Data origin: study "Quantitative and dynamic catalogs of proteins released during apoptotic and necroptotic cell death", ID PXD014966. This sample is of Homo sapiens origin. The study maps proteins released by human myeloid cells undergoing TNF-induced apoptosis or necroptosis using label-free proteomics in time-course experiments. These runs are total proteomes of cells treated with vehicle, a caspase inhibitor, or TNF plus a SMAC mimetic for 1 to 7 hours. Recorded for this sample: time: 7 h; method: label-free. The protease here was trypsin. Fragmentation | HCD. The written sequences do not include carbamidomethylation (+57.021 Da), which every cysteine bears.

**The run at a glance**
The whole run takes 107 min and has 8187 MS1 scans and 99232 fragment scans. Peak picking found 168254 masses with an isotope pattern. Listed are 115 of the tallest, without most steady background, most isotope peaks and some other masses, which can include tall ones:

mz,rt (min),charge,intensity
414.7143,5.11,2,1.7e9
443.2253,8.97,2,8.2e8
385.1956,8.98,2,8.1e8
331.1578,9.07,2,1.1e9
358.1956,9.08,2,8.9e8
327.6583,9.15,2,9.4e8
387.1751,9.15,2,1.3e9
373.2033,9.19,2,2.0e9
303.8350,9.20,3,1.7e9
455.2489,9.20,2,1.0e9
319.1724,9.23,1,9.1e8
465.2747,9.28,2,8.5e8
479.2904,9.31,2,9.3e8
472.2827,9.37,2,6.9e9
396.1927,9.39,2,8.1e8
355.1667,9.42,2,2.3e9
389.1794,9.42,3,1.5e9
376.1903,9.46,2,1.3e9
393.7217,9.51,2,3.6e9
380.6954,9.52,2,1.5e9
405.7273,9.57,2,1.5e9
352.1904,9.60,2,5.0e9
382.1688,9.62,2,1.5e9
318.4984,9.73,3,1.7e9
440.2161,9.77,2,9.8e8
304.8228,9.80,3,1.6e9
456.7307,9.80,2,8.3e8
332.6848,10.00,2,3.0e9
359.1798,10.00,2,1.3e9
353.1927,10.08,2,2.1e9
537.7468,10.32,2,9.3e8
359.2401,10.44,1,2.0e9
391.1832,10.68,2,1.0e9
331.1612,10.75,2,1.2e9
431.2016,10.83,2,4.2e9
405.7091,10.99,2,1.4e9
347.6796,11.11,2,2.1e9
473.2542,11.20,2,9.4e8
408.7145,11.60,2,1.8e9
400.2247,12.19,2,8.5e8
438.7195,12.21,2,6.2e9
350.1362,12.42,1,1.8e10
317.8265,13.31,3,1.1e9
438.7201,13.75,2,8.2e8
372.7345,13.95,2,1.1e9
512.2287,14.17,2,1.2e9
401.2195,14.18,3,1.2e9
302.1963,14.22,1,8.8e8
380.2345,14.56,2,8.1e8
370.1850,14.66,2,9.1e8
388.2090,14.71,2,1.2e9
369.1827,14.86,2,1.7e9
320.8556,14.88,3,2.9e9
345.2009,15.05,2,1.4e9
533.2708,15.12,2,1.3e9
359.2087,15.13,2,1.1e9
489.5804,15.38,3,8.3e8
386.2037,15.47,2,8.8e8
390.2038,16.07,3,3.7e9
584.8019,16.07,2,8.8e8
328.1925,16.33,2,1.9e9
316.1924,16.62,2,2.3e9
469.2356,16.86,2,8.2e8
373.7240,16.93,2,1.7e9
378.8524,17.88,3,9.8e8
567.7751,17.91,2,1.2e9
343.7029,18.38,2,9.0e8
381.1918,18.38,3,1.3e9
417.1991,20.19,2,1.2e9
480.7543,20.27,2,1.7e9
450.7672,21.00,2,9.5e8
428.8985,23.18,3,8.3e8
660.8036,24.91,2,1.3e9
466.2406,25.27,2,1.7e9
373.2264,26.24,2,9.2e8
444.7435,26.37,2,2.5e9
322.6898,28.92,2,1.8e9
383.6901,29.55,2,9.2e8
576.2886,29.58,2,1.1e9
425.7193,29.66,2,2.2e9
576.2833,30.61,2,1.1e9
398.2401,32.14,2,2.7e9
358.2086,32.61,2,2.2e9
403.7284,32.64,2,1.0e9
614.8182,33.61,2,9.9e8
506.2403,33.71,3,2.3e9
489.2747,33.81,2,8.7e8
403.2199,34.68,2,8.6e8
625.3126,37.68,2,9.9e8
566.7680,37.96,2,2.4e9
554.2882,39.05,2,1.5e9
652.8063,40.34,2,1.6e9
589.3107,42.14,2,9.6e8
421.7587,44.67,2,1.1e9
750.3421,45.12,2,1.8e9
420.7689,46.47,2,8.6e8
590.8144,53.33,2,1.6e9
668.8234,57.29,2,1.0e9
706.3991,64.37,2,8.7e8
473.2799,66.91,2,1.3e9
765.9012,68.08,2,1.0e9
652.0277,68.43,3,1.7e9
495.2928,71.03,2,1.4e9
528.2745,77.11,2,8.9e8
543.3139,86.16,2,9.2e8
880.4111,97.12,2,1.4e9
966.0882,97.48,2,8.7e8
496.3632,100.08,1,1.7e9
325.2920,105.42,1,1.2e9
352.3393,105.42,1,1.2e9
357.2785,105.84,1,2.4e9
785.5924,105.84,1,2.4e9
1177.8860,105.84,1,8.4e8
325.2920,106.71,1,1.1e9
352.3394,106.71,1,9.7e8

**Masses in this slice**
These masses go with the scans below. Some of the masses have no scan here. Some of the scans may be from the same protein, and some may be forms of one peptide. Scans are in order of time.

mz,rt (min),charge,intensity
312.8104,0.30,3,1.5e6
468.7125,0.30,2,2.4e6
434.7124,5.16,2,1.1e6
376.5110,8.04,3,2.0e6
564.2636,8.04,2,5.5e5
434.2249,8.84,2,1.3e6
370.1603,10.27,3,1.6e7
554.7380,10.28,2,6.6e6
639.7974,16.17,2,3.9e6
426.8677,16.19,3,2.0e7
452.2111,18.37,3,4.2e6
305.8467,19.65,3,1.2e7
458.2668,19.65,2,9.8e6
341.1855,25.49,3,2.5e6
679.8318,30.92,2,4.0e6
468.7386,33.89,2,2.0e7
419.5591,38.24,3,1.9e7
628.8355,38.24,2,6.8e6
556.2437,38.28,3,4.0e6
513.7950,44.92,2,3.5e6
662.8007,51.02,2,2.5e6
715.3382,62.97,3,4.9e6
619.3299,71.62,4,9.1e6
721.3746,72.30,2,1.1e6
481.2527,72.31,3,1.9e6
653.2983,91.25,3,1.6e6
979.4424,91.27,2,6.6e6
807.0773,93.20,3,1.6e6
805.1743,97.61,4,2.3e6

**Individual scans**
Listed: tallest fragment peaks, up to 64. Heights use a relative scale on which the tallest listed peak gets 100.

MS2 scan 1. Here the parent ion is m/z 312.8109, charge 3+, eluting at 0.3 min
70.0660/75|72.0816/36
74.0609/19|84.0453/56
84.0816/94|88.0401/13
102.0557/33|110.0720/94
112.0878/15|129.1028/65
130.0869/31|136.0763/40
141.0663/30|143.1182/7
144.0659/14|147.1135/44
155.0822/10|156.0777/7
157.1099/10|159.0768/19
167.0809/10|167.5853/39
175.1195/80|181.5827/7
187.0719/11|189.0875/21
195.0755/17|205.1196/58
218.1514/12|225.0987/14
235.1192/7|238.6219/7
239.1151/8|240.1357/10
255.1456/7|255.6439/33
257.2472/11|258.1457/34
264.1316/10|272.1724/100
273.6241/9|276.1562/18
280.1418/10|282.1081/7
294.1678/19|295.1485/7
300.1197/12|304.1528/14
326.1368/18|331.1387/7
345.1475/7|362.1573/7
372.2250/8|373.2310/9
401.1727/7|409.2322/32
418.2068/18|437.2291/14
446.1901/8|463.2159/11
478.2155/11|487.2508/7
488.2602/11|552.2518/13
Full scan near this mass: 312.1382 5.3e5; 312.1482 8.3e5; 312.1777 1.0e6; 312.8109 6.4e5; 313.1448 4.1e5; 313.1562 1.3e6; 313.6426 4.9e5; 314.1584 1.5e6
Fragment assignments: {"y1+ +K": 147.1135, "y1++": 74.0609, "y2+ +E": 276.1562, "y4+ +SD": 478.2155, "b2+ +HS": 225.0987, "b3+ +H": 362.1573, "b3++": 181.5827, "b5++ +PS": 273.6241, "b6++ +D": 331.1387, "y1-H2O+": 129.1028, "y1-NH3+": 130.0869, "y2-H2O+": 258.1457, "int(PSD-H2O)": 282.1081, "int(PSD)": 300.1197, "imm P": 70.0660, "imm E-H2O": 84.0453, "imm K-NH3": 84.0816, "imm D": 88.0401, "imm E": 102.0557, "imm H": 110.0720}
ID: HSHPSDEK
Conf.: 99%

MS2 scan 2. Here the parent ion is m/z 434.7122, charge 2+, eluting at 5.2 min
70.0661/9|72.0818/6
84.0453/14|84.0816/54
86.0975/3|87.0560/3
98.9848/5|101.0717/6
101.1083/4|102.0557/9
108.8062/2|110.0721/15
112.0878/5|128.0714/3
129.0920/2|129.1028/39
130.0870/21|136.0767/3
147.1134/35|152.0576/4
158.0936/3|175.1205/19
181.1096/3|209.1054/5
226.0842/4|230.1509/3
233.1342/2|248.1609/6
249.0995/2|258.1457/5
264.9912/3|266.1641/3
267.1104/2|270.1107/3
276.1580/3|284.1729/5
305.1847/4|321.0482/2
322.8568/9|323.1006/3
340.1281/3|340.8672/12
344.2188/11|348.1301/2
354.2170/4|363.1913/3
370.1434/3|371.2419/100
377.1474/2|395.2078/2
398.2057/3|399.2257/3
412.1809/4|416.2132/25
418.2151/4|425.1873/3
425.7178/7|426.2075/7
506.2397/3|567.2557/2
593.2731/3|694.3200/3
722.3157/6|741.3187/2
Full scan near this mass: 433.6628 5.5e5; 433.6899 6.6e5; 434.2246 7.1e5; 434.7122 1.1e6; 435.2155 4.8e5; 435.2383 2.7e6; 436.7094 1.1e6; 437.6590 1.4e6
Fragment assignments: {"y1+ +K": 147.1134, "y2+ +E": 276.1580, "y3+ +S": 363.1913, "b4+": 506.2397, "b5+ +S": 593.2731, "b6+ +E": 722.3157, "y1-H2O+": 129.1028, "y1-NH3+": 130.0870, "y2-H2O+": 258.1457, "a6+": 694.3200, "imm E-H2O": 84.0453, "imm K-NH3": 84.0816, "imm K": 101.1083, "imm E": 102.0557, "imm R-NH3": 112.0878, "imm Y": 136.0767}
ID: YRGESEK
Conf.: 90%

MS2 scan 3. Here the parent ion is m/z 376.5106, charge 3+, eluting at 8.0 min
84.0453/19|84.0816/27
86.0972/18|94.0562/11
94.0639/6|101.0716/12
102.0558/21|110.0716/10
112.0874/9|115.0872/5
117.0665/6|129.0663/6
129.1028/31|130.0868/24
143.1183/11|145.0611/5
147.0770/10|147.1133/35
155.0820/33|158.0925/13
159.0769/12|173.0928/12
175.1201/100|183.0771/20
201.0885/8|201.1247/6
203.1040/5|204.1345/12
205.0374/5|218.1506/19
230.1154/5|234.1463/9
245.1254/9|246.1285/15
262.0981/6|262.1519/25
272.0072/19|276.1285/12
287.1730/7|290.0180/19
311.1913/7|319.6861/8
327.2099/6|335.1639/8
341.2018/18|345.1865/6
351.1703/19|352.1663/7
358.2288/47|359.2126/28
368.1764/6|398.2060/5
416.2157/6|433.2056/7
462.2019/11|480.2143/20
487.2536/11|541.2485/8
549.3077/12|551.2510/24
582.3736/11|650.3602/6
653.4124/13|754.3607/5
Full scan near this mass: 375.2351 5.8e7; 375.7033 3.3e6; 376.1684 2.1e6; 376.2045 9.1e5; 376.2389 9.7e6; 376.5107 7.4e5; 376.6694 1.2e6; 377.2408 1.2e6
Fragment assignments: {"y1+ +R": 175.1201, "y4+ +HND": 541.2485, "y6+ +NV": 754.3607, "y1-NH3+": 158.0925, "y7-NH3++": 433.2056, "a2+": 147.0770, "imm Q-NH3": 84.0453, "imm Q": 101.0716, "imm H": 110.0716, "imm R-NH3": 112.0874}
ID: SSAQNVHNDR
Conf.: 90%

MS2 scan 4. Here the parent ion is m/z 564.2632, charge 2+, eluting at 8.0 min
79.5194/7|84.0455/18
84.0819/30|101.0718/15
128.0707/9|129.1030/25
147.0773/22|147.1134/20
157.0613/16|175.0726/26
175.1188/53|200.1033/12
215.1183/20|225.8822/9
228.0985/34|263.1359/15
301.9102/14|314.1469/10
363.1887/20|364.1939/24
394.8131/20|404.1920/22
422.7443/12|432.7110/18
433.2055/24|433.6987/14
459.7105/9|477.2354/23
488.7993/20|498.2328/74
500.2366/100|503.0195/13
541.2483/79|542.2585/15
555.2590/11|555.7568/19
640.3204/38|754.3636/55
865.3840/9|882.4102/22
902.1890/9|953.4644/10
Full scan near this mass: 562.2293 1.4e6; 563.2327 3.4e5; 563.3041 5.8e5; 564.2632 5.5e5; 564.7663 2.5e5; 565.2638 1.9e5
The same neutral mass as scan 3, in a different charge state and at about the same time. Shared peaks include scan 3's y1+, y4+ and y6+.
Fragment assignments: {"y1+ +R": 175.1188, "y3+ +ND": 404.1920, "y4+ +H": 541.2483, "y5+ +V": 640.3204, "y6+ +N": 754.3636, "y7+ +Q": 882.4102, "y8+ +A": 953.4644, "y8++": 477.2354, "b2+ +SS": 175.0726, "y7-NH3+": 865.3840, "y7-H2O++": 432.7110, "y7-NH3++": 433.2055, "b2-H2O+": 157.0613, "b3-H2O+": 228.0985, "a2+": 147.0773, "precursor-H2O++": 555.2590, "precursor-NH3++": 555.7568, "int(AQ)": 200.1033, "int(AQN)": 314.1469, "imm Q-NH3": 84.0455, "imm Q": 101.0718}
ID: SSAQNVHNDR
Conf.: 99%

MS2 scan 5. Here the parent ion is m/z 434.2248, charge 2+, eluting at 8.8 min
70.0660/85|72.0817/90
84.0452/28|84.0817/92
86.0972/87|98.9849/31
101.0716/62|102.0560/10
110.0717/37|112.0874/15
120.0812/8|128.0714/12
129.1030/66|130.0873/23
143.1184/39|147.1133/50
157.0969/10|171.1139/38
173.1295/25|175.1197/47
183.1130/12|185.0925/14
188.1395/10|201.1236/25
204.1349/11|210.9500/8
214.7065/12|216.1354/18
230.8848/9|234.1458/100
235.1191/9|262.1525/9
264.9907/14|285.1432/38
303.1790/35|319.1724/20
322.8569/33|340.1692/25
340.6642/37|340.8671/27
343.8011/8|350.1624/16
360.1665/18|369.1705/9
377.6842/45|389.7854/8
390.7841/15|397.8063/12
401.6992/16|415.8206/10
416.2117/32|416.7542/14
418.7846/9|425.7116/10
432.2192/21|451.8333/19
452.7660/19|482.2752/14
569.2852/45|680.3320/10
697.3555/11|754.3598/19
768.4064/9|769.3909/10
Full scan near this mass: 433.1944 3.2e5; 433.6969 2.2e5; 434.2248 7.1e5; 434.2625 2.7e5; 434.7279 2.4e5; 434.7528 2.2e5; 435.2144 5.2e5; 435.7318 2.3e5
Fragment assignments: {"y1+ +R": 175.1197, "y2+ +Q": 303.1790, "y3+ +E": 432.2192, "y4+ +H": 569.2852, "y4++": 285.1432, "y6+ +GQ": 754.3598, "y6++": 377.6842, "b2+ +LG": 171.1139, "y5-H2O++": 340.1692, "y5-NH3++": 340.6642, "y6-NH3++": 369.1705, "a2+": 143.1184, "precursor-NH3++": 425.7116, "imm E-H2O": 84.0452, "imm L/I": 86.0972, "imm Q": 101.0716, "imm E": 102.0560, "imm H": 110.0717, "imm R-NH3": 112.0874}
ID: LGQHEQR
Conf.: 99%

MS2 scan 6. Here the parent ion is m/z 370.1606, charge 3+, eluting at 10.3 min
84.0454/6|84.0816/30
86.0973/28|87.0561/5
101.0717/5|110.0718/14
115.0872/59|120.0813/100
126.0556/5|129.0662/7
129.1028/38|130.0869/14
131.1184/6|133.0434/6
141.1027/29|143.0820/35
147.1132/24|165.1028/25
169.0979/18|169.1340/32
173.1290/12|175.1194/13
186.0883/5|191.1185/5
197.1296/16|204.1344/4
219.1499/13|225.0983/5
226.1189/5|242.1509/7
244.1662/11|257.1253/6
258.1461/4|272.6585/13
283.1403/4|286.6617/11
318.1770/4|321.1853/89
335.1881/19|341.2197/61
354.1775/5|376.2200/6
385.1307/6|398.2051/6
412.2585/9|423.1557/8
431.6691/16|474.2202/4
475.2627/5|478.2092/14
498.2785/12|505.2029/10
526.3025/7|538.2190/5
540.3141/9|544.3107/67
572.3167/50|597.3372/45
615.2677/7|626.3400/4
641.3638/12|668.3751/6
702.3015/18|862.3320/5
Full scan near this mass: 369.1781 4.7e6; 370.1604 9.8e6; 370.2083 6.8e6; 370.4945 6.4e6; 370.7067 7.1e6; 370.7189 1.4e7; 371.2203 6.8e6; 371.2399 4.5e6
Fragment assignments: {"y1+ +K": 147.1132, "y3+ +GN": 318.1770, "y4+ +C": 478.2092, "y5+ +H": 615.2677, "y6+ +S": 702.3015, "y7+ +C": 862.3320, "y7++": 431.6691, "y8++ +F": 505.2029, "y1-H2O+": 129.1028, "y1-NH3+": 130.0869, "y7-NH3++": 423.1557, "a2+": 219.1499, "int(CSH)": 385.1307, "imm K-NH3": 84.0816, "imm N": 87.0561, "imm H": 110.0718, "imm F": 120.0813, "imm C(cam)": 133.0434}
ID: VFCSHCGNK
Conf.: 99%

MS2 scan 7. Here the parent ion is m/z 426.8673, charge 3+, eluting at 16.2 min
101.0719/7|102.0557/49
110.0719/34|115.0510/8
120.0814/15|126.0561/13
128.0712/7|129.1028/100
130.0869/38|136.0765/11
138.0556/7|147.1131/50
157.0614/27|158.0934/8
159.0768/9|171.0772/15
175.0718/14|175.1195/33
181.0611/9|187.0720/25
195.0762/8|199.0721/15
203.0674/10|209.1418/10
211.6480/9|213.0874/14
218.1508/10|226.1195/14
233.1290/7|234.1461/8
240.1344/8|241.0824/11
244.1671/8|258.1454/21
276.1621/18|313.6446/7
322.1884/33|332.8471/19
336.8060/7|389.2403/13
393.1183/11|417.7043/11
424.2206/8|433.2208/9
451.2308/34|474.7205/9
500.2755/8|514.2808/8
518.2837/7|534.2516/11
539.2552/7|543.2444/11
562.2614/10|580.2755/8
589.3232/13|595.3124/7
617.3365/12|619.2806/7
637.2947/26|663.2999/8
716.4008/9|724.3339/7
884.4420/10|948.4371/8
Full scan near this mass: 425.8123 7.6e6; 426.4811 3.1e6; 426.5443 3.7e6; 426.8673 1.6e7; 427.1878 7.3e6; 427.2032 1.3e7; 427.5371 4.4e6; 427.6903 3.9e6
Fragment assignments: {"y1+ +K": 147.1131, "y3+ +IE": 389.2403, "y4+ +E": 518.2837, "y5+ +A": 589.3232, "y8+ +PDM[+15.9949]": 948.4371, "y8++": 474.7205, "b2+ +SD": 203.0674, "b5+ +KPD": 543.2444, "y1-H2O+": 129.1028, "y1-NH3+": 130.0869, "y2-H2O+": 258.1454, "y4-H2O+": 500.2755, "y8-CH4SO+": 884.4420, "a2+": 175.0718, "imm E": 102.0557}
ID: SDKPDM[+15.9949]AEIEK
Conf.: 99%

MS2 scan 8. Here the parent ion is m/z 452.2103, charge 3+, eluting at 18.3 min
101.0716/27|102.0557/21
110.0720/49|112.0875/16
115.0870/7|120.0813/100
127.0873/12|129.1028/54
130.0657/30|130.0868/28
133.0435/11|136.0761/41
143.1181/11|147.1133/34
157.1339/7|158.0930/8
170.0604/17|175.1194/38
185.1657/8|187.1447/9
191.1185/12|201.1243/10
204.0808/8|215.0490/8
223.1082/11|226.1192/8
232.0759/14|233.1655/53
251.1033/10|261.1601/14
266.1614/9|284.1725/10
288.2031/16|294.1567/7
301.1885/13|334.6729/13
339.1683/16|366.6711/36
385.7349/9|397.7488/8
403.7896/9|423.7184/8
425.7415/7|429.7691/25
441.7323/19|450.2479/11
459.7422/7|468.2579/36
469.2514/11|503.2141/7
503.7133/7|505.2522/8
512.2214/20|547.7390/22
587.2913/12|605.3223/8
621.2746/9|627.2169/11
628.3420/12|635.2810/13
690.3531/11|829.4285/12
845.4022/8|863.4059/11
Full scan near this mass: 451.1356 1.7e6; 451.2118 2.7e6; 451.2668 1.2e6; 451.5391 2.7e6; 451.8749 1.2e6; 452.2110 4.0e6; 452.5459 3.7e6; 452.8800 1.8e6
Fragment assignments: {"y1+ +K": 147.1133, "y2+ +H": 284.1725, "y4+ +PS": 468.2579, "y5+ +H": 605.3223, "y7+ +EE": 863.4059, "y8++ +C": 512.2214, "y9++ +A": 547.7390, "b2+ +LF": 261.1601, "b5+ +ACE": 621.2746, "y1-H2O+": 129.1028, "y1-NH3+": 130.0868, "y2-H2O+": 266.1614, "y4-H2O+": 450.2479, "y4-NH3++": 226.1192, "y5-H2O++": 294.1567, "y8-H2O++": 503.2141, "a2+": 233.1655, "imm E": 102.0557, "imm H": 110.0720, "imm F": 120.0813, "imm C(cam)": 133.0435, "y8-H2O++ iso1": 503.7133}
ID: LFACEEHPSHK
Conf.: 99%

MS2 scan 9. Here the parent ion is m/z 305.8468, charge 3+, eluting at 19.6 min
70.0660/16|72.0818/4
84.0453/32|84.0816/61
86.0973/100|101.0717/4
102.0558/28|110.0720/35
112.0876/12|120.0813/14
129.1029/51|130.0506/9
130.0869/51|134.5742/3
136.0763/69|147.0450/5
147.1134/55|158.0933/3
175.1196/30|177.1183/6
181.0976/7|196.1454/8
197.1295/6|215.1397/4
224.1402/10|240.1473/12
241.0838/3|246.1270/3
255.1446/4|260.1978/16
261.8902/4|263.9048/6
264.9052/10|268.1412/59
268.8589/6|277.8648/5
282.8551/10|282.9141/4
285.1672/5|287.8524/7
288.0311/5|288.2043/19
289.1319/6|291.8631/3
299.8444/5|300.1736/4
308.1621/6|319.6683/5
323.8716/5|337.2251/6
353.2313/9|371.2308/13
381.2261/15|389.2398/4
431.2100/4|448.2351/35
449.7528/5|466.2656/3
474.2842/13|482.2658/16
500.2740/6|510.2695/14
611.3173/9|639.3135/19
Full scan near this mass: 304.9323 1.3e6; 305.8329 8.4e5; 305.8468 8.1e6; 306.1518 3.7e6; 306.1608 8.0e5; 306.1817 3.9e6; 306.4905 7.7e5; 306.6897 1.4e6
Fragment assignments: {"y1+ +K": 147.1134, "y2+ +L": 260.1978, "y3+ +E": 389.2398, "b2+ +QR": 285.1672, "y1-H2O+": 129.1029, "y1-NH3+": 130.0869, "y3-H2O+": 371.2308, "y4-H2O+": 500.2740, "b2-NH3+": 268.1412, "b2-NH3++": 134.5742, "b3-NH3+": 381.2261, "b4-NH3+": 510.2695, "b4-H2O++": 255.1446, "b5-NH3+": 639.3135, "b5-H2O++": 319.6683, "a1+": 101.0717, "precursor-H2O+++": 299.8444, "precursor-NH3+++": 300.1736, "imm E-H2O": 84.0453, "imm K-NH3": 84.0816, "imm L/I": 86.0973, "imm E": 102.0558, "imm R-NH3": 112.0876}
ID: QRLEELK
Conf.: 95%

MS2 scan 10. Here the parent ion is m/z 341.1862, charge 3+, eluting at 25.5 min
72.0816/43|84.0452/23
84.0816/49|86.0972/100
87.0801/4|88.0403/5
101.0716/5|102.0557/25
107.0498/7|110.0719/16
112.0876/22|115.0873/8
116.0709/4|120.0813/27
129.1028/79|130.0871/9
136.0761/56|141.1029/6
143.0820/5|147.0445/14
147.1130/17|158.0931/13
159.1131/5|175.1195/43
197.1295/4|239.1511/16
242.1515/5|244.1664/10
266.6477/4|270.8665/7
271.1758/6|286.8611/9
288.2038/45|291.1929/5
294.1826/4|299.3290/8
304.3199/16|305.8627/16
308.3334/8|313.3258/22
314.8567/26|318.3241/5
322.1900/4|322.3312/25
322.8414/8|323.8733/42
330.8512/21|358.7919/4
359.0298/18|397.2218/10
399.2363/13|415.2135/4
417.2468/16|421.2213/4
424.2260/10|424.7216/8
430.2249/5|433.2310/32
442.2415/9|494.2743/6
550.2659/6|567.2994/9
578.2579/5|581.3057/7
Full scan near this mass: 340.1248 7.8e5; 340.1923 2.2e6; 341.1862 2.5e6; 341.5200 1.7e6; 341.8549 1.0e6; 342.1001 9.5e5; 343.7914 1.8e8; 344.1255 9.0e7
Fragment assignments: {"y1+ +R": 175.1195, "y2+ +I": 288.2038, "b3+ +REI": 399.2363, "y1-NH3+": 158.0931, "y2-NH3+": 271.1758, "b7-H2O++": 415.2135, "imm E-H2O": 84.0452, "imm L/I": 86.0972, "imm D": 88.0403, "imm E": 102.0557, "imm R-NH3": 112.0876, "imm Y": 136.0761}
ID: REIGDYIR
Conf.: 95%

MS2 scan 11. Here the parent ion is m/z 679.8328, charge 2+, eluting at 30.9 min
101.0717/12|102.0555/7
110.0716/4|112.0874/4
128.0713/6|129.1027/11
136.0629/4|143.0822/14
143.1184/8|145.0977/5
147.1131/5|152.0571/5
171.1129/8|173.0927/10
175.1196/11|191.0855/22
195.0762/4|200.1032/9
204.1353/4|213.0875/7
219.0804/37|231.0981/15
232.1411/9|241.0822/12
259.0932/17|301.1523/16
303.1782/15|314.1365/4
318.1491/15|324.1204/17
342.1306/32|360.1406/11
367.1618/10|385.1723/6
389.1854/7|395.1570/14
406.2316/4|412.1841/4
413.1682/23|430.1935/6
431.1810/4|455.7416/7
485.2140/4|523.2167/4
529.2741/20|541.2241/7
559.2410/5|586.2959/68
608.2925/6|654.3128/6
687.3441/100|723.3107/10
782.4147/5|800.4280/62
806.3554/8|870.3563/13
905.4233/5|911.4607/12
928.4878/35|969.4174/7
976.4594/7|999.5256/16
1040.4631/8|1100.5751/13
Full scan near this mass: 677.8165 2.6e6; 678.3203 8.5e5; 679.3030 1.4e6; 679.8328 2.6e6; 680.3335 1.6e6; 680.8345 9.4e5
Fragment assignments: {"y1+ +R": 175.1196, "y2+ +G": 232.1411, "y3+ +A": 303.1782, "y5+ +PE": 529.2741, "y6+ +G": 586.2959, "y7+ +T": 687.3441, "y8+ +L": 800.4280, "y9+ +Q": 928.4878, "y10+ +A": 999.5256, "y11+ +T": 1100.5751, "b2+ +EE": 259.0932, "b3+ +T": 360.1406, "b4+ +A": 431.1810, "b5+ +Q": 559.2410, "y8-H2O+": 782.4147, "y9-NH3+": 911.4607, "y9-H2O++": 455.7416, "b2-H2O+": 241.0822, "b3-H2O+": 342.1306, "b4-H2O+": 413.1682, "b5-H2O+": 541.2241, "b6-H2O+": 654.3128, "a1+": 102.0555, "a2+": 231.0981, "int(TA-CO)": 145.0977, "int(TA)": 173.0927, "int(AQ)": 200.1032, "int(TAQ)": 301.1523, "int(TGPE)": 385.1723, "int(ETAQ)": 430.1935, "imm Q": 101.0717, "imm R-NH3": 112.0874}
ID: EETAQLTGPEAGR
Conf.: 99%

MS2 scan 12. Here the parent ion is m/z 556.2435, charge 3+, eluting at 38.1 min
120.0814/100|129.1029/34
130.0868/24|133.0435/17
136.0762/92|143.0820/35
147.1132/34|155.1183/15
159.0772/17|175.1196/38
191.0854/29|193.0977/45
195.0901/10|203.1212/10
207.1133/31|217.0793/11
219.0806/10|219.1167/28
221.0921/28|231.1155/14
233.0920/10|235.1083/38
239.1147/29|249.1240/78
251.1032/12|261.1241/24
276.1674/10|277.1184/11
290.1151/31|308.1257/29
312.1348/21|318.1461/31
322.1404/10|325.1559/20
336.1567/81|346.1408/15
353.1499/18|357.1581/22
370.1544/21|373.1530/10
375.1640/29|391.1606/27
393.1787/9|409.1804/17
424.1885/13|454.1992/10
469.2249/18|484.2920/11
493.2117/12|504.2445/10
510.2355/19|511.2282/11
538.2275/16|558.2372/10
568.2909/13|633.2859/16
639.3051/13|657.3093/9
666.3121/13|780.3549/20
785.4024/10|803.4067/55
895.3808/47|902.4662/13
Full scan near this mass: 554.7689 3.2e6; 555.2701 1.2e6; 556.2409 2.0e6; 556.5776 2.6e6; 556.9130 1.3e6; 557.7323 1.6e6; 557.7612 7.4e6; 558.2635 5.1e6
Fragment assignments: {"y1+ +K": 147.1132, "y4+ +HTV": 484.2920, "y7+ +GFD": 803.4067, "y8+ +V": 902.4662, "y1-H2O+": 129.1029, "y1-NH3+": 130.0868, "y7-H2O+": 785.4024, "a2+": 219.1167, "imm F": 120.0814, "imm C(cam)": 133.0435}
ID: M[+15.9949]VDENCVGFDHTVK
Conf.: 65%

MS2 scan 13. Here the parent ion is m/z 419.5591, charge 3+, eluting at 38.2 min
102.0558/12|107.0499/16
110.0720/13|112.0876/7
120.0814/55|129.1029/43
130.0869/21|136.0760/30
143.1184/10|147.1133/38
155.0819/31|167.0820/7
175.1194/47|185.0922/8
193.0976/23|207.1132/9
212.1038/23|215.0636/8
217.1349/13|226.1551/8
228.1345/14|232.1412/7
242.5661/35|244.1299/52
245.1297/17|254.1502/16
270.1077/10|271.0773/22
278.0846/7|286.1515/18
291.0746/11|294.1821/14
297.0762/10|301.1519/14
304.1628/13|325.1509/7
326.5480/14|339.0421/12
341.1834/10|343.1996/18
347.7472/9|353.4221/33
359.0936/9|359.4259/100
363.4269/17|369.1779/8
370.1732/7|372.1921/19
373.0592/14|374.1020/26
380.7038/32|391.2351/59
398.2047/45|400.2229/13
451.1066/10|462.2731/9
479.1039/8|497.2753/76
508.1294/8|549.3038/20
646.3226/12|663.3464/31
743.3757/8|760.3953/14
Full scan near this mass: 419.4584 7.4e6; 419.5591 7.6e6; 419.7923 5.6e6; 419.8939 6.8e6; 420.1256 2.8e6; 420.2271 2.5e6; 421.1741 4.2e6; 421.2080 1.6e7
Fragment assignments: {"y1+ +K": 147.1133, "y2+ +F": 294.1821, "y3+ +P": 391.2351, "y4+ +A": 462.2731, "y5+ +S": 549.3038, "y6+ +N": 663.3464, "y7+ +P": 760.3953, "y7++": 380.7038, "b2+ +KD": 244.1299, "b3+ +P": 341.1834, "b4+ +G": 398.2047, "b5+ +V": 497.2753, "y1-H2O+": 129.1029, "y1-NH3+": 130.0869, "y6-NH3+": 646.3226, "y7-NH3+": 743.3757, "y7-NH3++": 372.1921, "int(PGV)": 254.1502, "int(DPG)": 270.1077, "int(DPGV)": 369.1779, "int(PNSA)": 370.1732, "imm F": 120.0814}
ID: KDPGVPNSAPFK
Conf.: 99%

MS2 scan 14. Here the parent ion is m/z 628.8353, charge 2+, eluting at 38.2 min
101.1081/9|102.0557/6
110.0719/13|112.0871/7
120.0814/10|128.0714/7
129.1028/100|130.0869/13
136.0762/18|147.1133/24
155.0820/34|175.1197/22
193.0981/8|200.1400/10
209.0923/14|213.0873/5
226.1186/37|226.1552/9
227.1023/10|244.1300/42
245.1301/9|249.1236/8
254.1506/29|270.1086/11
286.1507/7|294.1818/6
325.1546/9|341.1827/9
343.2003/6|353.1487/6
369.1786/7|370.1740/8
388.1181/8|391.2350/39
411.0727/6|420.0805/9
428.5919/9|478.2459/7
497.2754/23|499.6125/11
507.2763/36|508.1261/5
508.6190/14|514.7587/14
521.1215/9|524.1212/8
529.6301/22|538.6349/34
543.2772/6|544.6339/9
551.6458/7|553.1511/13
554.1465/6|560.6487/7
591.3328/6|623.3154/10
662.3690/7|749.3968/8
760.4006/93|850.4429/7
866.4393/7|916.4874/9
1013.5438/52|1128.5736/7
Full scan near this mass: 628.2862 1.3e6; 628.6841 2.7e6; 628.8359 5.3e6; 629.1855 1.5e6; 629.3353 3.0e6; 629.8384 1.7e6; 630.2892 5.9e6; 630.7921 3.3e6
Same neutral mass as scan 13, at another charge and at about the same time. Recurring here: scan 13's b2+, b3+, b5+, y1+, y2+, y3+ and y7+.
Fragment assignments: {"y1+ +K": 147.1133, "y2+ +F": 294.1818, "y3+ +P": 391.2350, "y7+": 760.4006, "y9+ +GV": 916.4874, "y10+ +P": 1013.5438, "y10++": 507.2763, "y11+ +D": 1128.5736, "b2+ +KD": 244.1300, "b3+ +P": 341.1827, "b5+ +GV": 497.2754, "b9+": 866.4393, "y1-H2O+": 129.1028, "y1-NH3+": 130.0869, "b2-H2O+": 226.1186, "b2-NH3+": 227.1023, "a1+": 101.1081, "int(PG)": 155.0820, "int(DP)": 213.0873, "int(PF)": 245.1301, "int(PGV)": 254.1506, "int(DPG)": 270.1086, "int(DPGV)": 369.1786, "int(PNSA)": 370.1740, "imm F": 120.0814}
ID: KDPGVPNSAPFK
Conf.: 99%

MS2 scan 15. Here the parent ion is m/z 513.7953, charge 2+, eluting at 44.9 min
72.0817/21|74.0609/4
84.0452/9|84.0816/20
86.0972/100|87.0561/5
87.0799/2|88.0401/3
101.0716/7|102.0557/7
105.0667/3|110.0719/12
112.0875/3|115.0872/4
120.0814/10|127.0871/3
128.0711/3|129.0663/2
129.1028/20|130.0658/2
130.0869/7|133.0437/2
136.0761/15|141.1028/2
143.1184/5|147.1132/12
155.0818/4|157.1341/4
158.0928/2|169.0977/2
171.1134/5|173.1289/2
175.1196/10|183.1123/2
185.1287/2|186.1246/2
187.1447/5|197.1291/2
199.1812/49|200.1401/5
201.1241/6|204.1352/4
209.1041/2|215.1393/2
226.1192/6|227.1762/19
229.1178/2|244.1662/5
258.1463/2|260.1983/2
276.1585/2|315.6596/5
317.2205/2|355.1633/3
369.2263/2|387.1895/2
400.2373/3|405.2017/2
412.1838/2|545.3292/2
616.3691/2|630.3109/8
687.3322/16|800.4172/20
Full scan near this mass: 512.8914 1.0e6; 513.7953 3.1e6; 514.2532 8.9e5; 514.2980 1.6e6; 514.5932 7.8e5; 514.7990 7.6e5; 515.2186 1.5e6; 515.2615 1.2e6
Fragment assignments: {"y1+ +K": 147.1132, "y2+ +E": 276.1585, "y3+ +E": 405.2017, "y5+ +PQ": 630.3109, "y5++": 315.6596, "y6+ +G": 687.3322, "y7+ +L": 800.4172, "b2+ +LI": 227.1762, "y1-H2O+": 129.1028, "y1-NH3+": 130.0869, "y2-H2O+": 258.1463, "y3-H2O+": 387.1895, "a2+": 199.1812, "int(GP-CO)": 127.0871, "int(LG-CO)": 143.1184, "int(GP)": 155.0818, "int(LG)": 171.1134, "int(PQ)": 226.1192, "int(PQE)": 355.1633, "int(GPQE)": 412.1838, "imm E-H2O": 84.0452, "imm K-NH3": 84.0816, "imm L/I": 86.0972, "imm Q": 101.0716, "imm E": 102.0557}
ID: LILGPQEEK
Conf.: 99%

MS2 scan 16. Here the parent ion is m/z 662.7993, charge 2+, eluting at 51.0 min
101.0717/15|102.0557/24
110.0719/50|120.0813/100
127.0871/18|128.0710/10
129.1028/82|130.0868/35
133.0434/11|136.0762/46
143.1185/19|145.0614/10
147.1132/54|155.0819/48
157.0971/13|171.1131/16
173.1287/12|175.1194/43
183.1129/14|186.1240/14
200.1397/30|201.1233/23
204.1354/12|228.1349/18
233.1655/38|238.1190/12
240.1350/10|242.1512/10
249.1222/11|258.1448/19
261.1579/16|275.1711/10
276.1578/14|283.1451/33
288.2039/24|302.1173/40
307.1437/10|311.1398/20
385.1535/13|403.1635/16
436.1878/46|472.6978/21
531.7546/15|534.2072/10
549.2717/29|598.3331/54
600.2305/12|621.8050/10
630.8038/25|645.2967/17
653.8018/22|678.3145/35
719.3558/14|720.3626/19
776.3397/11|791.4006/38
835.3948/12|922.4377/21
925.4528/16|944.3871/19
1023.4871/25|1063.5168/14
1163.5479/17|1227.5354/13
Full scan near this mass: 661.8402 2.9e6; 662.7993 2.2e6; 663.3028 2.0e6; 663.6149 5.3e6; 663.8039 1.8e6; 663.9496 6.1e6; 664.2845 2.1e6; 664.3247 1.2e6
Fragment assignments: {"y1+ +K": 147.1132, "y2+ +E": 276.1578, "y3+ +C": 436.1878, "y4+ +I": 549.2717, "y5+ +E": 678.3145, "y6+ +I": 791.4006, "y7+ +M": 922.4377, "y8+ +T": 1023.4871, "y10+ +GM[+15.9949]": 1227.5354, "b2+ +PG": 155.0819, "b3+ +M[+15.9949]": 302.1173, "b4+ +T": 403.1635, "b5+ +M": 534.2072, "b7+ +IE": 776.3397, "y1-H2O+": 129.1028, "y1-NH3+": 130.0868, "y2-H2O+": 258.1448, "y10-CH4SO+": 1163.5479, "b3-CH4SO+": 238.1190, "b4-H2O+": 385.1535, "a2+": 127.0871, "precursor-CH4SO++": 630.8038, "precursor-H2O++": 653.8018, "imm E": 102.0557, "imm C(cam)": 133.0434}
ID: PGM[+15.9949]TMIEICEK
Conf.: 99%

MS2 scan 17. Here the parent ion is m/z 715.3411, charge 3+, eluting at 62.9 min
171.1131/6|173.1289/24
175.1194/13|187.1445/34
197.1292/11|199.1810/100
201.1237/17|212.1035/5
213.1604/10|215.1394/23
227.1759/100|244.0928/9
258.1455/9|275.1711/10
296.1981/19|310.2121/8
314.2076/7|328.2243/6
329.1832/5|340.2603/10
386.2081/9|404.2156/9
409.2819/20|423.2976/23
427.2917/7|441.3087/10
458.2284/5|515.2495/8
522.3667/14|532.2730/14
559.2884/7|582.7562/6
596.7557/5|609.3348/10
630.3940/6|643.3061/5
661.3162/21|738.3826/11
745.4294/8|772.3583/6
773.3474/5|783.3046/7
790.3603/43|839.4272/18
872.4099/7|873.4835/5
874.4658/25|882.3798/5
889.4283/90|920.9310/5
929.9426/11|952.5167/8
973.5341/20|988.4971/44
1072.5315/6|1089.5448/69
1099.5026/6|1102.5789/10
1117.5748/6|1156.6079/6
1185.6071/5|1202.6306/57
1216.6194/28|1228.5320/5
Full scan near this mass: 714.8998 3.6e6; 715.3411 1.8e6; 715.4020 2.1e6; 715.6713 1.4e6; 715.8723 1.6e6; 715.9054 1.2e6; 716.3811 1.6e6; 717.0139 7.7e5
Fragment assignments: {"y1+ +R": 175.1194, "y5+": 609.3348, "y6+ +E": 738.3826, "y7+ +T": 839.4272, "y8+ +L": 952.5167, "y10+ +GF": 1156.6079, "y16++": 929.9426, "b2+ +VA": 171.1131, "b11++": 596.7557, "y15-H2O++": 872.4099, "y16-H2O++": 920.9310, "a3+": 258.1455}
ID: VADPDHDHTGFLTEYVATR
Conf.: 90%
Likely co-fragmented peptide: IIITVVEEQEQK [z=2] - b2+ 227.1759, y2+ 275.1711, b3+ 340.2603, y3+ 404.2156, b4+ 441.3087, y4+ 532.2730, y5+ 661.3162, y6+ 790.3603, y7+ 889.4283, y8+ 988.4971, y9+ 1089.5448, y10+ 1202.6306

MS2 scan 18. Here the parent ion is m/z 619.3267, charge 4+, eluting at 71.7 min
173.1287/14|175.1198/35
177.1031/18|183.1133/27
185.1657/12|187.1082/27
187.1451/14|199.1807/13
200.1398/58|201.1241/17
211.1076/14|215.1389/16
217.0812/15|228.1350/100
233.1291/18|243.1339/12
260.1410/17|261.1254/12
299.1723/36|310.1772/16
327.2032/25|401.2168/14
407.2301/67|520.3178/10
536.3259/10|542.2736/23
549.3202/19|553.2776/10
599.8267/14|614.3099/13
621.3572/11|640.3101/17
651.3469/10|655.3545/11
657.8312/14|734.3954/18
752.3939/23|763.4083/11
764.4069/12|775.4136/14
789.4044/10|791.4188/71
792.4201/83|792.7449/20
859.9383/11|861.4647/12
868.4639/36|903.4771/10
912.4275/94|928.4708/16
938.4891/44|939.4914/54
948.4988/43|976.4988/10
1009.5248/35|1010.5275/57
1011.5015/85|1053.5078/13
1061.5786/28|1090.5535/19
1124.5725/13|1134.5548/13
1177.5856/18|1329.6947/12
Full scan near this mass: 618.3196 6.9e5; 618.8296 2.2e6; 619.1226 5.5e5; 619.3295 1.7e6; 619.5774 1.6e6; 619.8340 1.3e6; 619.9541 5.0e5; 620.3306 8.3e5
Fragment assignments: {"y2+ +YK": 310.1772, "y3+ +P": 407.2301, "y4+ +L": 520.3178, "y7+ +GFH": 861.4647, "y8+ +S": 948.4988, "y9+ +I": 1061.5786, "y10++ +H": 599.8267, "y15++": 868.4639, "y19+++": 734.3954, "y20+++ +S": 763.4083, "y21+++ +S": 792.4201, "b2+ +VS": 187.1082, "y15-NH3++": 859.9383, "y16-NH3++": 928.4708}
ID: VSSSIQHPETPLHISGFHLPYK
Conf.: 99%

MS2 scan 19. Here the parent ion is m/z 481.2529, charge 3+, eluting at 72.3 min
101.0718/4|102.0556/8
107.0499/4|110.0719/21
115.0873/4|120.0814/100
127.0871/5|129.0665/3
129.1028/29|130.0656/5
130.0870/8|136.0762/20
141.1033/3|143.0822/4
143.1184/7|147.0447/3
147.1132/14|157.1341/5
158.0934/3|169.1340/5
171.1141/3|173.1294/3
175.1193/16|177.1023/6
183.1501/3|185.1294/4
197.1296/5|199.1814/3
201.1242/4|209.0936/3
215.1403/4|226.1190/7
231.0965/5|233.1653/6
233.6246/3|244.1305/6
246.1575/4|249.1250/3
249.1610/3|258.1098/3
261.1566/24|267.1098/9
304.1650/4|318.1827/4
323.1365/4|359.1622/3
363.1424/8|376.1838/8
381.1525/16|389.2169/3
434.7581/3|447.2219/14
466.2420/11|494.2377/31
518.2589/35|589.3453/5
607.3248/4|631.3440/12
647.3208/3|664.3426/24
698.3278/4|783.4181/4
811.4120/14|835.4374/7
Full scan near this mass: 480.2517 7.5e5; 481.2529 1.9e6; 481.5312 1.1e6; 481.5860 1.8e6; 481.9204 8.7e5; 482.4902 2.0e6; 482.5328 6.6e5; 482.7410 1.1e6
Fragment assignments: {"y1+ +K": 147.1132, "y2+ +N": 261.1566, "y3+ +D": 376.1838, "y4+ +A": 447.2219, "y5+ +A": 518.2589, "y6+ +I": 631.3440, "y8+ +GF": 835.4374, "b2+ +HE": 267.1098, "b3+ +N": 381.1525, "b4+ +I": 494.2377, "b5+ +L": 607.3248, "b5++": 304.1650, "b6+ +G": 664.3426, "b7+ +F": 811.4120, "y1-H2O+": 129.1028, "y1-NH3+": 130.0870, "y2-NH3+": 244.1305, "b3-H2O+": 363.1424, "b6-NH3+": 647.3208, "a4+": 466.2420, "a7+": 783.4181, "int(AA-CO)": 115.0873, "int(AA)": 143.0822, "int(LG-CO)": 143.1184, "int(IA-CO)": 157.1341, "int(LG)": 171.1141, "int(IA)": 185.1294, "int(AAD)": 258.1098, "int(LGF)": 318.1827, "int(GFIA)": 389.2169, "imm E": 102.0556, "imm H": 110.0719, "imm F": 120.0814}
ID: HENILGFIAADNK
Conf.: 99%

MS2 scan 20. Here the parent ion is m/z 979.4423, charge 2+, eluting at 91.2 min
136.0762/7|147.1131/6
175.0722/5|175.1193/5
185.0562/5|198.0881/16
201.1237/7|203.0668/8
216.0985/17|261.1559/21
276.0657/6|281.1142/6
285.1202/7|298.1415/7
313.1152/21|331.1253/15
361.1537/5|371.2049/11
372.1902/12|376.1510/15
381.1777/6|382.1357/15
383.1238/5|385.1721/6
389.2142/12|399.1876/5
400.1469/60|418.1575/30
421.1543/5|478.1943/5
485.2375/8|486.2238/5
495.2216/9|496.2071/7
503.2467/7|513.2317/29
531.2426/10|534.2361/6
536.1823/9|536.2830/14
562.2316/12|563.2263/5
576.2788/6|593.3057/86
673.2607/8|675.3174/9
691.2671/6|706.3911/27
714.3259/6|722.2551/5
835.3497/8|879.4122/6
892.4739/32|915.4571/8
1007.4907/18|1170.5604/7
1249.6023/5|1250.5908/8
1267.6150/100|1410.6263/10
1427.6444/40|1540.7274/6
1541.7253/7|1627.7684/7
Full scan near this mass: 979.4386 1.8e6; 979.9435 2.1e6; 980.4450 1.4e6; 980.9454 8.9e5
Fragment assignments: {"y1+ +K": 147.1131, "y2+ +N": 261.1559, "y3+ +Q": 389.2142, "y4+ +F": 536.2830, "y5+ +G": 593.3057, "y6+ +I": 706.3911, "y7+ +W": 892.4739, "y8+ +D": 1007.4907, "y9+ +Y": 1170.5604, "y10+ +P": 1267.6150, "y11+ +C": 1427.6444, "y11++": 714.3259, "y12+ +L": 1540.7274, "y13+ +S": 1627.7684, "b2+ +DS": 203.0668, "b3+ +Q": 331.1253, "b4+ +S": 418.1575, "b5+ +L": 531.2426, "b6+ +C": 691.2671, "y3-H2O+": 371.2049, "y3-NH3+": 372.1902, "y5-NH3+": 576.2788, "y10-H2O+": 1249.6023, "y10-NH3+": 1250.5908, "y11-NH3+": 1410.6263, "b2-H2O+": 185.0562, "b3-H2O+": 313.1152, "b4-H2O+": 400.1469, "b5-H2O+": 513.2317, "b6-H2O+": 673.2607, "a2+": 175.0722, "a5+": 503.2467, "int(SQ-H2O)": 198.0881, "int(SL)": 201.1237, "int(SQ)": 216.0985, "int(SLC)": 361.1537, "int(PYD)": 376.1510, "int(CPY)": 421.1543, "int(LCPY)": 534.2361, "int(CPYD)": 536.1823, "int(PYDW)": 562.2316, "int(PYDWI)": 675.3174, "imm Y": 136.0762, "y12+ iso1": 1541.7253}
ID: DSQSLCPYDWIGFQNK
Conf.: 99%

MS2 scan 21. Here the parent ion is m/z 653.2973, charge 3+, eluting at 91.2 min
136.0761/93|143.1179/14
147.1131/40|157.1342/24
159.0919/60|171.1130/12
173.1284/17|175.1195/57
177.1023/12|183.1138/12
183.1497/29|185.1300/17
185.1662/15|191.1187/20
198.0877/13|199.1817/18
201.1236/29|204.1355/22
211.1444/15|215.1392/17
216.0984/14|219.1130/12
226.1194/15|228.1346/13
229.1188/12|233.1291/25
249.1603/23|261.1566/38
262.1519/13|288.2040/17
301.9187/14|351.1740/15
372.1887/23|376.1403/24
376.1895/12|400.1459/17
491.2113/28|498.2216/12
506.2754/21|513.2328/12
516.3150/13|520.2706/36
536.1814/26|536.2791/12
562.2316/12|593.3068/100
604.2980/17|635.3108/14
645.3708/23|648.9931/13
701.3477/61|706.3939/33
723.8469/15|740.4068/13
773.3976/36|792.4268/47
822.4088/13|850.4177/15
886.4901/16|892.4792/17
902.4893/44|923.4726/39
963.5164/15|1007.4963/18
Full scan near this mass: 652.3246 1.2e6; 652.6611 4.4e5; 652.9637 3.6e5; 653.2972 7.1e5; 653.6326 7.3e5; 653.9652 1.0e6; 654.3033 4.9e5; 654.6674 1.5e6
Same neutral mass as scan 20, in a different charge state and at about the same time. Recurring here: scan 20's y1+, y2+, y4+, y5+, y6+, y7+ and y8+.
Fragment assignments: {"y1+ +K": 147.1131, "y2+ +N": 261.1566, "y4+ +FQ": 536.2791, "y5+ +G": 593.3068, "y6+ +I": 706.3939, "y7+ +W": 892.4792, "y8+ +D": 1007.4963, "y3-NH3+": 372.1887, "b4-H2O+": 400.1459, "b5-H2O+": 513.2328, "int(CPYD)": 536.1814, "int(PYDW)": 562.2316, "imm Y": 136.0761, "imm W": 159.0919}
ID: DSQSLCPYDWIGFQNK
Conf.: 90%

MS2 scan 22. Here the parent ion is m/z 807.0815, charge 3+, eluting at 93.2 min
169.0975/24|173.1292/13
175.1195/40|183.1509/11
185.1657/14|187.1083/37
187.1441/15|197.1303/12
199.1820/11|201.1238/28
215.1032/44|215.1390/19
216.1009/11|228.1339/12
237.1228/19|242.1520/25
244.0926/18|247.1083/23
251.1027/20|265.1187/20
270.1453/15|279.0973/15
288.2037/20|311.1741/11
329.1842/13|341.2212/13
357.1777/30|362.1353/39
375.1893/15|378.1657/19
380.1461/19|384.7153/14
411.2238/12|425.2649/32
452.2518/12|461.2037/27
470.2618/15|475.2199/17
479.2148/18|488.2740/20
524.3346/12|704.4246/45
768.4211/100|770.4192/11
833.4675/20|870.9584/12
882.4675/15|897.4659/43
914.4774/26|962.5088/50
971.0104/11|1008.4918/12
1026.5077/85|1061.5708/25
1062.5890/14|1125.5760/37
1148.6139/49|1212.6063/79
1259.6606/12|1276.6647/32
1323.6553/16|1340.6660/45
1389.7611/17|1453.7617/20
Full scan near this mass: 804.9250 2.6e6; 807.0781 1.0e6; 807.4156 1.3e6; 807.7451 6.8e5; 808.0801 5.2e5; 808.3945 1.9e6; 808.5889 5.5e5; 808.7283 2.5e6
Fragment assignments: {"y1+ +R": 175.1195, "y2+ +L": 288.2037, "y3+ +H": 425.2649, "y4+ +V": 524.3346, "y6+ +PM[+15.9949]": 768.4211, "y6++": 384.7153, "y7+ +E": 897.4659, "y8+ +E": 1026.5077, "y9+ +V": 1125.5760, "y10+ +S": 1212.6063, "y11+ +Q": 1340.6660, "y12+ +L": 1453.7617, "y15++ +SSL": 870.9584, "y16++ +S": 914.4774, "y17++ +L": 971.0104, "b2+ +VD": 215.1032, "b3+ +Y": 378.1657, "b4+ +T": 479.2148, "y6-CH4SO+": 704.4246, "y7-CH4SO+": 833.4675, "y8-H2O+": 1008.4918, "y9-CH4SO+": 1061.5708, "y10-CH4SO+": 1148.6139, "y11-CH4SO+": 1276.6647, "y11-NH3+": 1323.6553, "y12-CH4SO+": 1389.7611, "y16-CH4SO++": 882.4675, "y17-NH3++": 962.5088, "b4-H2O+": 461.2037, "a2+": 187.1083, "int(LS-CO)": 173.1292, "int(TL-CO)": 187.1441, "int(TL-H2O)": 197.1303, "int(LS)": 201.1238, "int(TL)": 215.1390, "int(QS)": 216.1009, "int(YT-CO)": 237.1228, "int(LQ)": 242.1520, "int(YT-H2O)": 247.1083, "int(DY-CO)": 251.1027, "int(YT)": 265.1187, "int(DY)": 279.0973, "int(LQS-H2O)": 311.1741, "int(LQS)": 329.1842, "int(DYT-H2O)": 362.1353, "int(LSSS)": 375.1893, "int(DYT)": 380.1461}
ID: VDYTLSSSLLQSVEEPM[+15.9949]VHLR
Conf.: 99%

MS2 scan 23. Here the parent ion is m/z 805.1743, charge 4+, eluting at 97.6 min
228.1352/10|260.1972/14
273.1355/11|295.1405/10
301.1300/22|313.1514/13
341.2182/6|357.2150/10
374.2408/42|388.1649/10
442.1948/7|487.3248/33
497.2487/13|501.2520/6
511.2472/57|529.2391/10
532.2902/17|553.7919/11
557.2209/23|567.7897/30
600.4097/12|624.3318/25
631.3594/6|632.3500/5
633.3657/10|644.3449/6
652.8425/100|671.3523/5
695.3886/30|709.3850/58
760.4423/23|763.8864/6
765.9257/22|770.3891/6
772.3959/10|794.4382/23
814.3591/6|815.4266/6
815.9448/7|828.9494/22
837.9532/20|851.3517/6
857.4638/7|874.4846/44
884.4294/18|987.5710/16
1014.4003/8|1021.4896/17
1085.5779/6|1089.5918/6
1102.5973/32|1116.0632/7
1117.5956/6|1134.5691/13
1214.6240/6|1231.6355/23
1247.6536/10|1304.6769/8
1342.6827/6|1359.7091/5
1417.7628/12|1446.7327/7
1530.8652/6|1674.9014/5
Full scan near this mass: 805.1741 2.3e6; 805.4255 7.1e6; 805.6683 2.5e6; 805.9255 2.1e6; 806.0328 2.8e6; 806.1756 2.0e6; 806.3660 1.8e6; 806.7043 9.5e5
Fragment assignments: {"y2+ +LK": 260.1972, "y3+ +N": 374.2408, "y4+ +I": 487.3248, "y5+ +I": 600.4097, "y6+ +C": 760.4423, "y7+ +N": 874.4846, "y8+ +L": 987.5710, "y9+ +D": 1102.5973, "y10+ +E": 1231.6355, "y11+ +Q": 1359.7091, "y12+ +S": 1446.7327, "y13++ +P": 772.3959, "b2+ +HY": 301.1300, "b4+ +LD": 529.2391, "b6+ +QL": 770.3891, "b7+ +N": 884.4294, "b8+ +H": 1021.4896, "b8++": 511.2472, "b9+ +I": 1134.5691, "b9++": 567.7897, "b10+ +L": 1247.6536, "b10++": 624.3318, "b11+ +G": 1304.6769, "b11++": 652.8425, "b12+ +I": 1417.7628, "b12++": 709.3850, "b13++ +L": 765.9257, "b14++ +G": 794.4382, "b15+ +S": 1674.9014, "b15++": 837.9532, "b20++": 1116.0632, "y3-NH3+": 357.2150, "y7-NH3+": 857.4638, "y9-NH3+": 1085.5779, "y11-NH3+": 1342.6827, "y11-H2O++": 671.3523, "y13-NH3++": 763.8864, "b15-H2O++": 828.9494, "a2+": 273.1355, "int(LN)": 228.1352, "int(PSQ-H2O)": 295.1405, "int(PSQ)": 313.1514, "int(IIN)": 341.2182, "int(LNC)": 388.1649, "int(PSQE)": 442.1948, "int(LNCI)": 501.2520, "int(PSQED)": 557.2209}
ID: HYLDQLNHILGILGSPSQEDLNCIINLK
Conf.: 99%

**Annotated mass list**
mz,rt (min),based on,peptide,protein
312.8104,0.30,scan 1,HSHPSDEK,SLC4A2
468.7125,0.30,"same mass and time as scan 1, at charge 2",HSHPSDEK,SLC4A2
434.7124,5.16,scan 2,YRGESEK,KATNA1 (or a close relative)
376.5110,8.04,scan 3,SSAQNVHNDR,KATNA1
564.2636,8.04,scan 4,SSAQNVHNDR,KATNA1
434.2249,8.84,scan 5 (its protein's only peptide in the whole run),LGQHEQR,ANKRD54 (rests on one peptide)
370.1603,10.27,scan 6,VFCSHCGNK,NOB1
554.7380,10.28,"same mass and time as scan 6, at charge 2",VFCSHCGNK,NOB1
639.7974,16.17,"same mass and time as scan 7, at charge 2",SDKPDM[+15.9949]AEIEK,TMSB4X
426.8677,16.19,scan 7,SDKPDM[+15.9949]AEIEK,TMSB4X
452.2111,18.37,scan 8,LFACEEHPSHK,BAG5
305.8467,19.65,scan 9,QRLEELK,GNL3 (or a close relative)
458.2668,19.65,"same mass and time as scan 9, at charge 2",QRLEELK,GNL3 (or a close relative)
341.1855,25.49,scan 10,REIGDYIR,DKC1
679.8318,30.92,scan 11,EETAQLTGPEAGR,PRRC2A
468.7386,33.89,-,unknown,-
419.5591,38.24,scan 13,KDPGVPNSAPFK,GNL3
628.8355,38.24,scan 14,KDPGVPNSAPFK,GNL3
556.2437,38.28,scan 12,M[+15.9949]VDENCVGFDHTVK (uncertain),"CAD, if the peptide is right"
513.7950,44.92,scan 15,LILGPQEEK,CENPC
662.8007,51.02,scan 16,PGM[+15.9949]TMIEICEK,METAP2
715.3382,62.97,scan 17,VADPDHDHTGFLTEYVATR,MAPK1
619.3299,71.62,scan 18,VSSSIQHPETPLHISGFHLPYK,NOB1
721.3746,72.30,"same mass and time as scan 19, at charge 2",HENILGFIAADNK,TGFBR1 (or a close relative)
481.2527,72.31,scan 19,HENILGFIAADNK,TGFBR1 (or a close relative)
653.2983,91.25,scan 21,DSQSLCPYDWIGFQNK,CLEC2B
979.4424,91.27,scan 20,DSQSLCPYDWIGFQNK,CLEC2B
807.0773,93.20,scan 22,VDYTLSSSLLQSVEEPM[+15.9949]VHLR,COMMD4
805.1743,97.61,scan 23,HYLDQLNHILGILGSPSQEDLNCIINLK,MAPK1

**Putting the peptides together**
- Scans 2, 3 and 4: 2 peptides of Katanin p60 ATPase-containing subunit A1 (KATNA1, O75449). These scans cover residues 139-148 and 282-288 of its 491 residues. 1 of the peptides could also come from a close relative.
- Scans 6 and 18: 2 peptides of RNA-binding protein NOB1 (NOB1, Q9ULX3). These scans cover residues 112-133 and 283-291 of its 412 residues.
- Scans 9, 13 and 14: 2 peptides of Guanine nucleotide-binding protein-like 3 (GNL3, Q9BVP2). These scans cover residues 46-57 and 69-75 of its 549 residues. 1 of the peptides could also come from a close relative.
- Scans 17 and 23: 2 peptides of Mitogen-activated protein kinase 1 (MAPK1, P28482). These scans cover residues 173-191 and 232-259 of its 360 residues.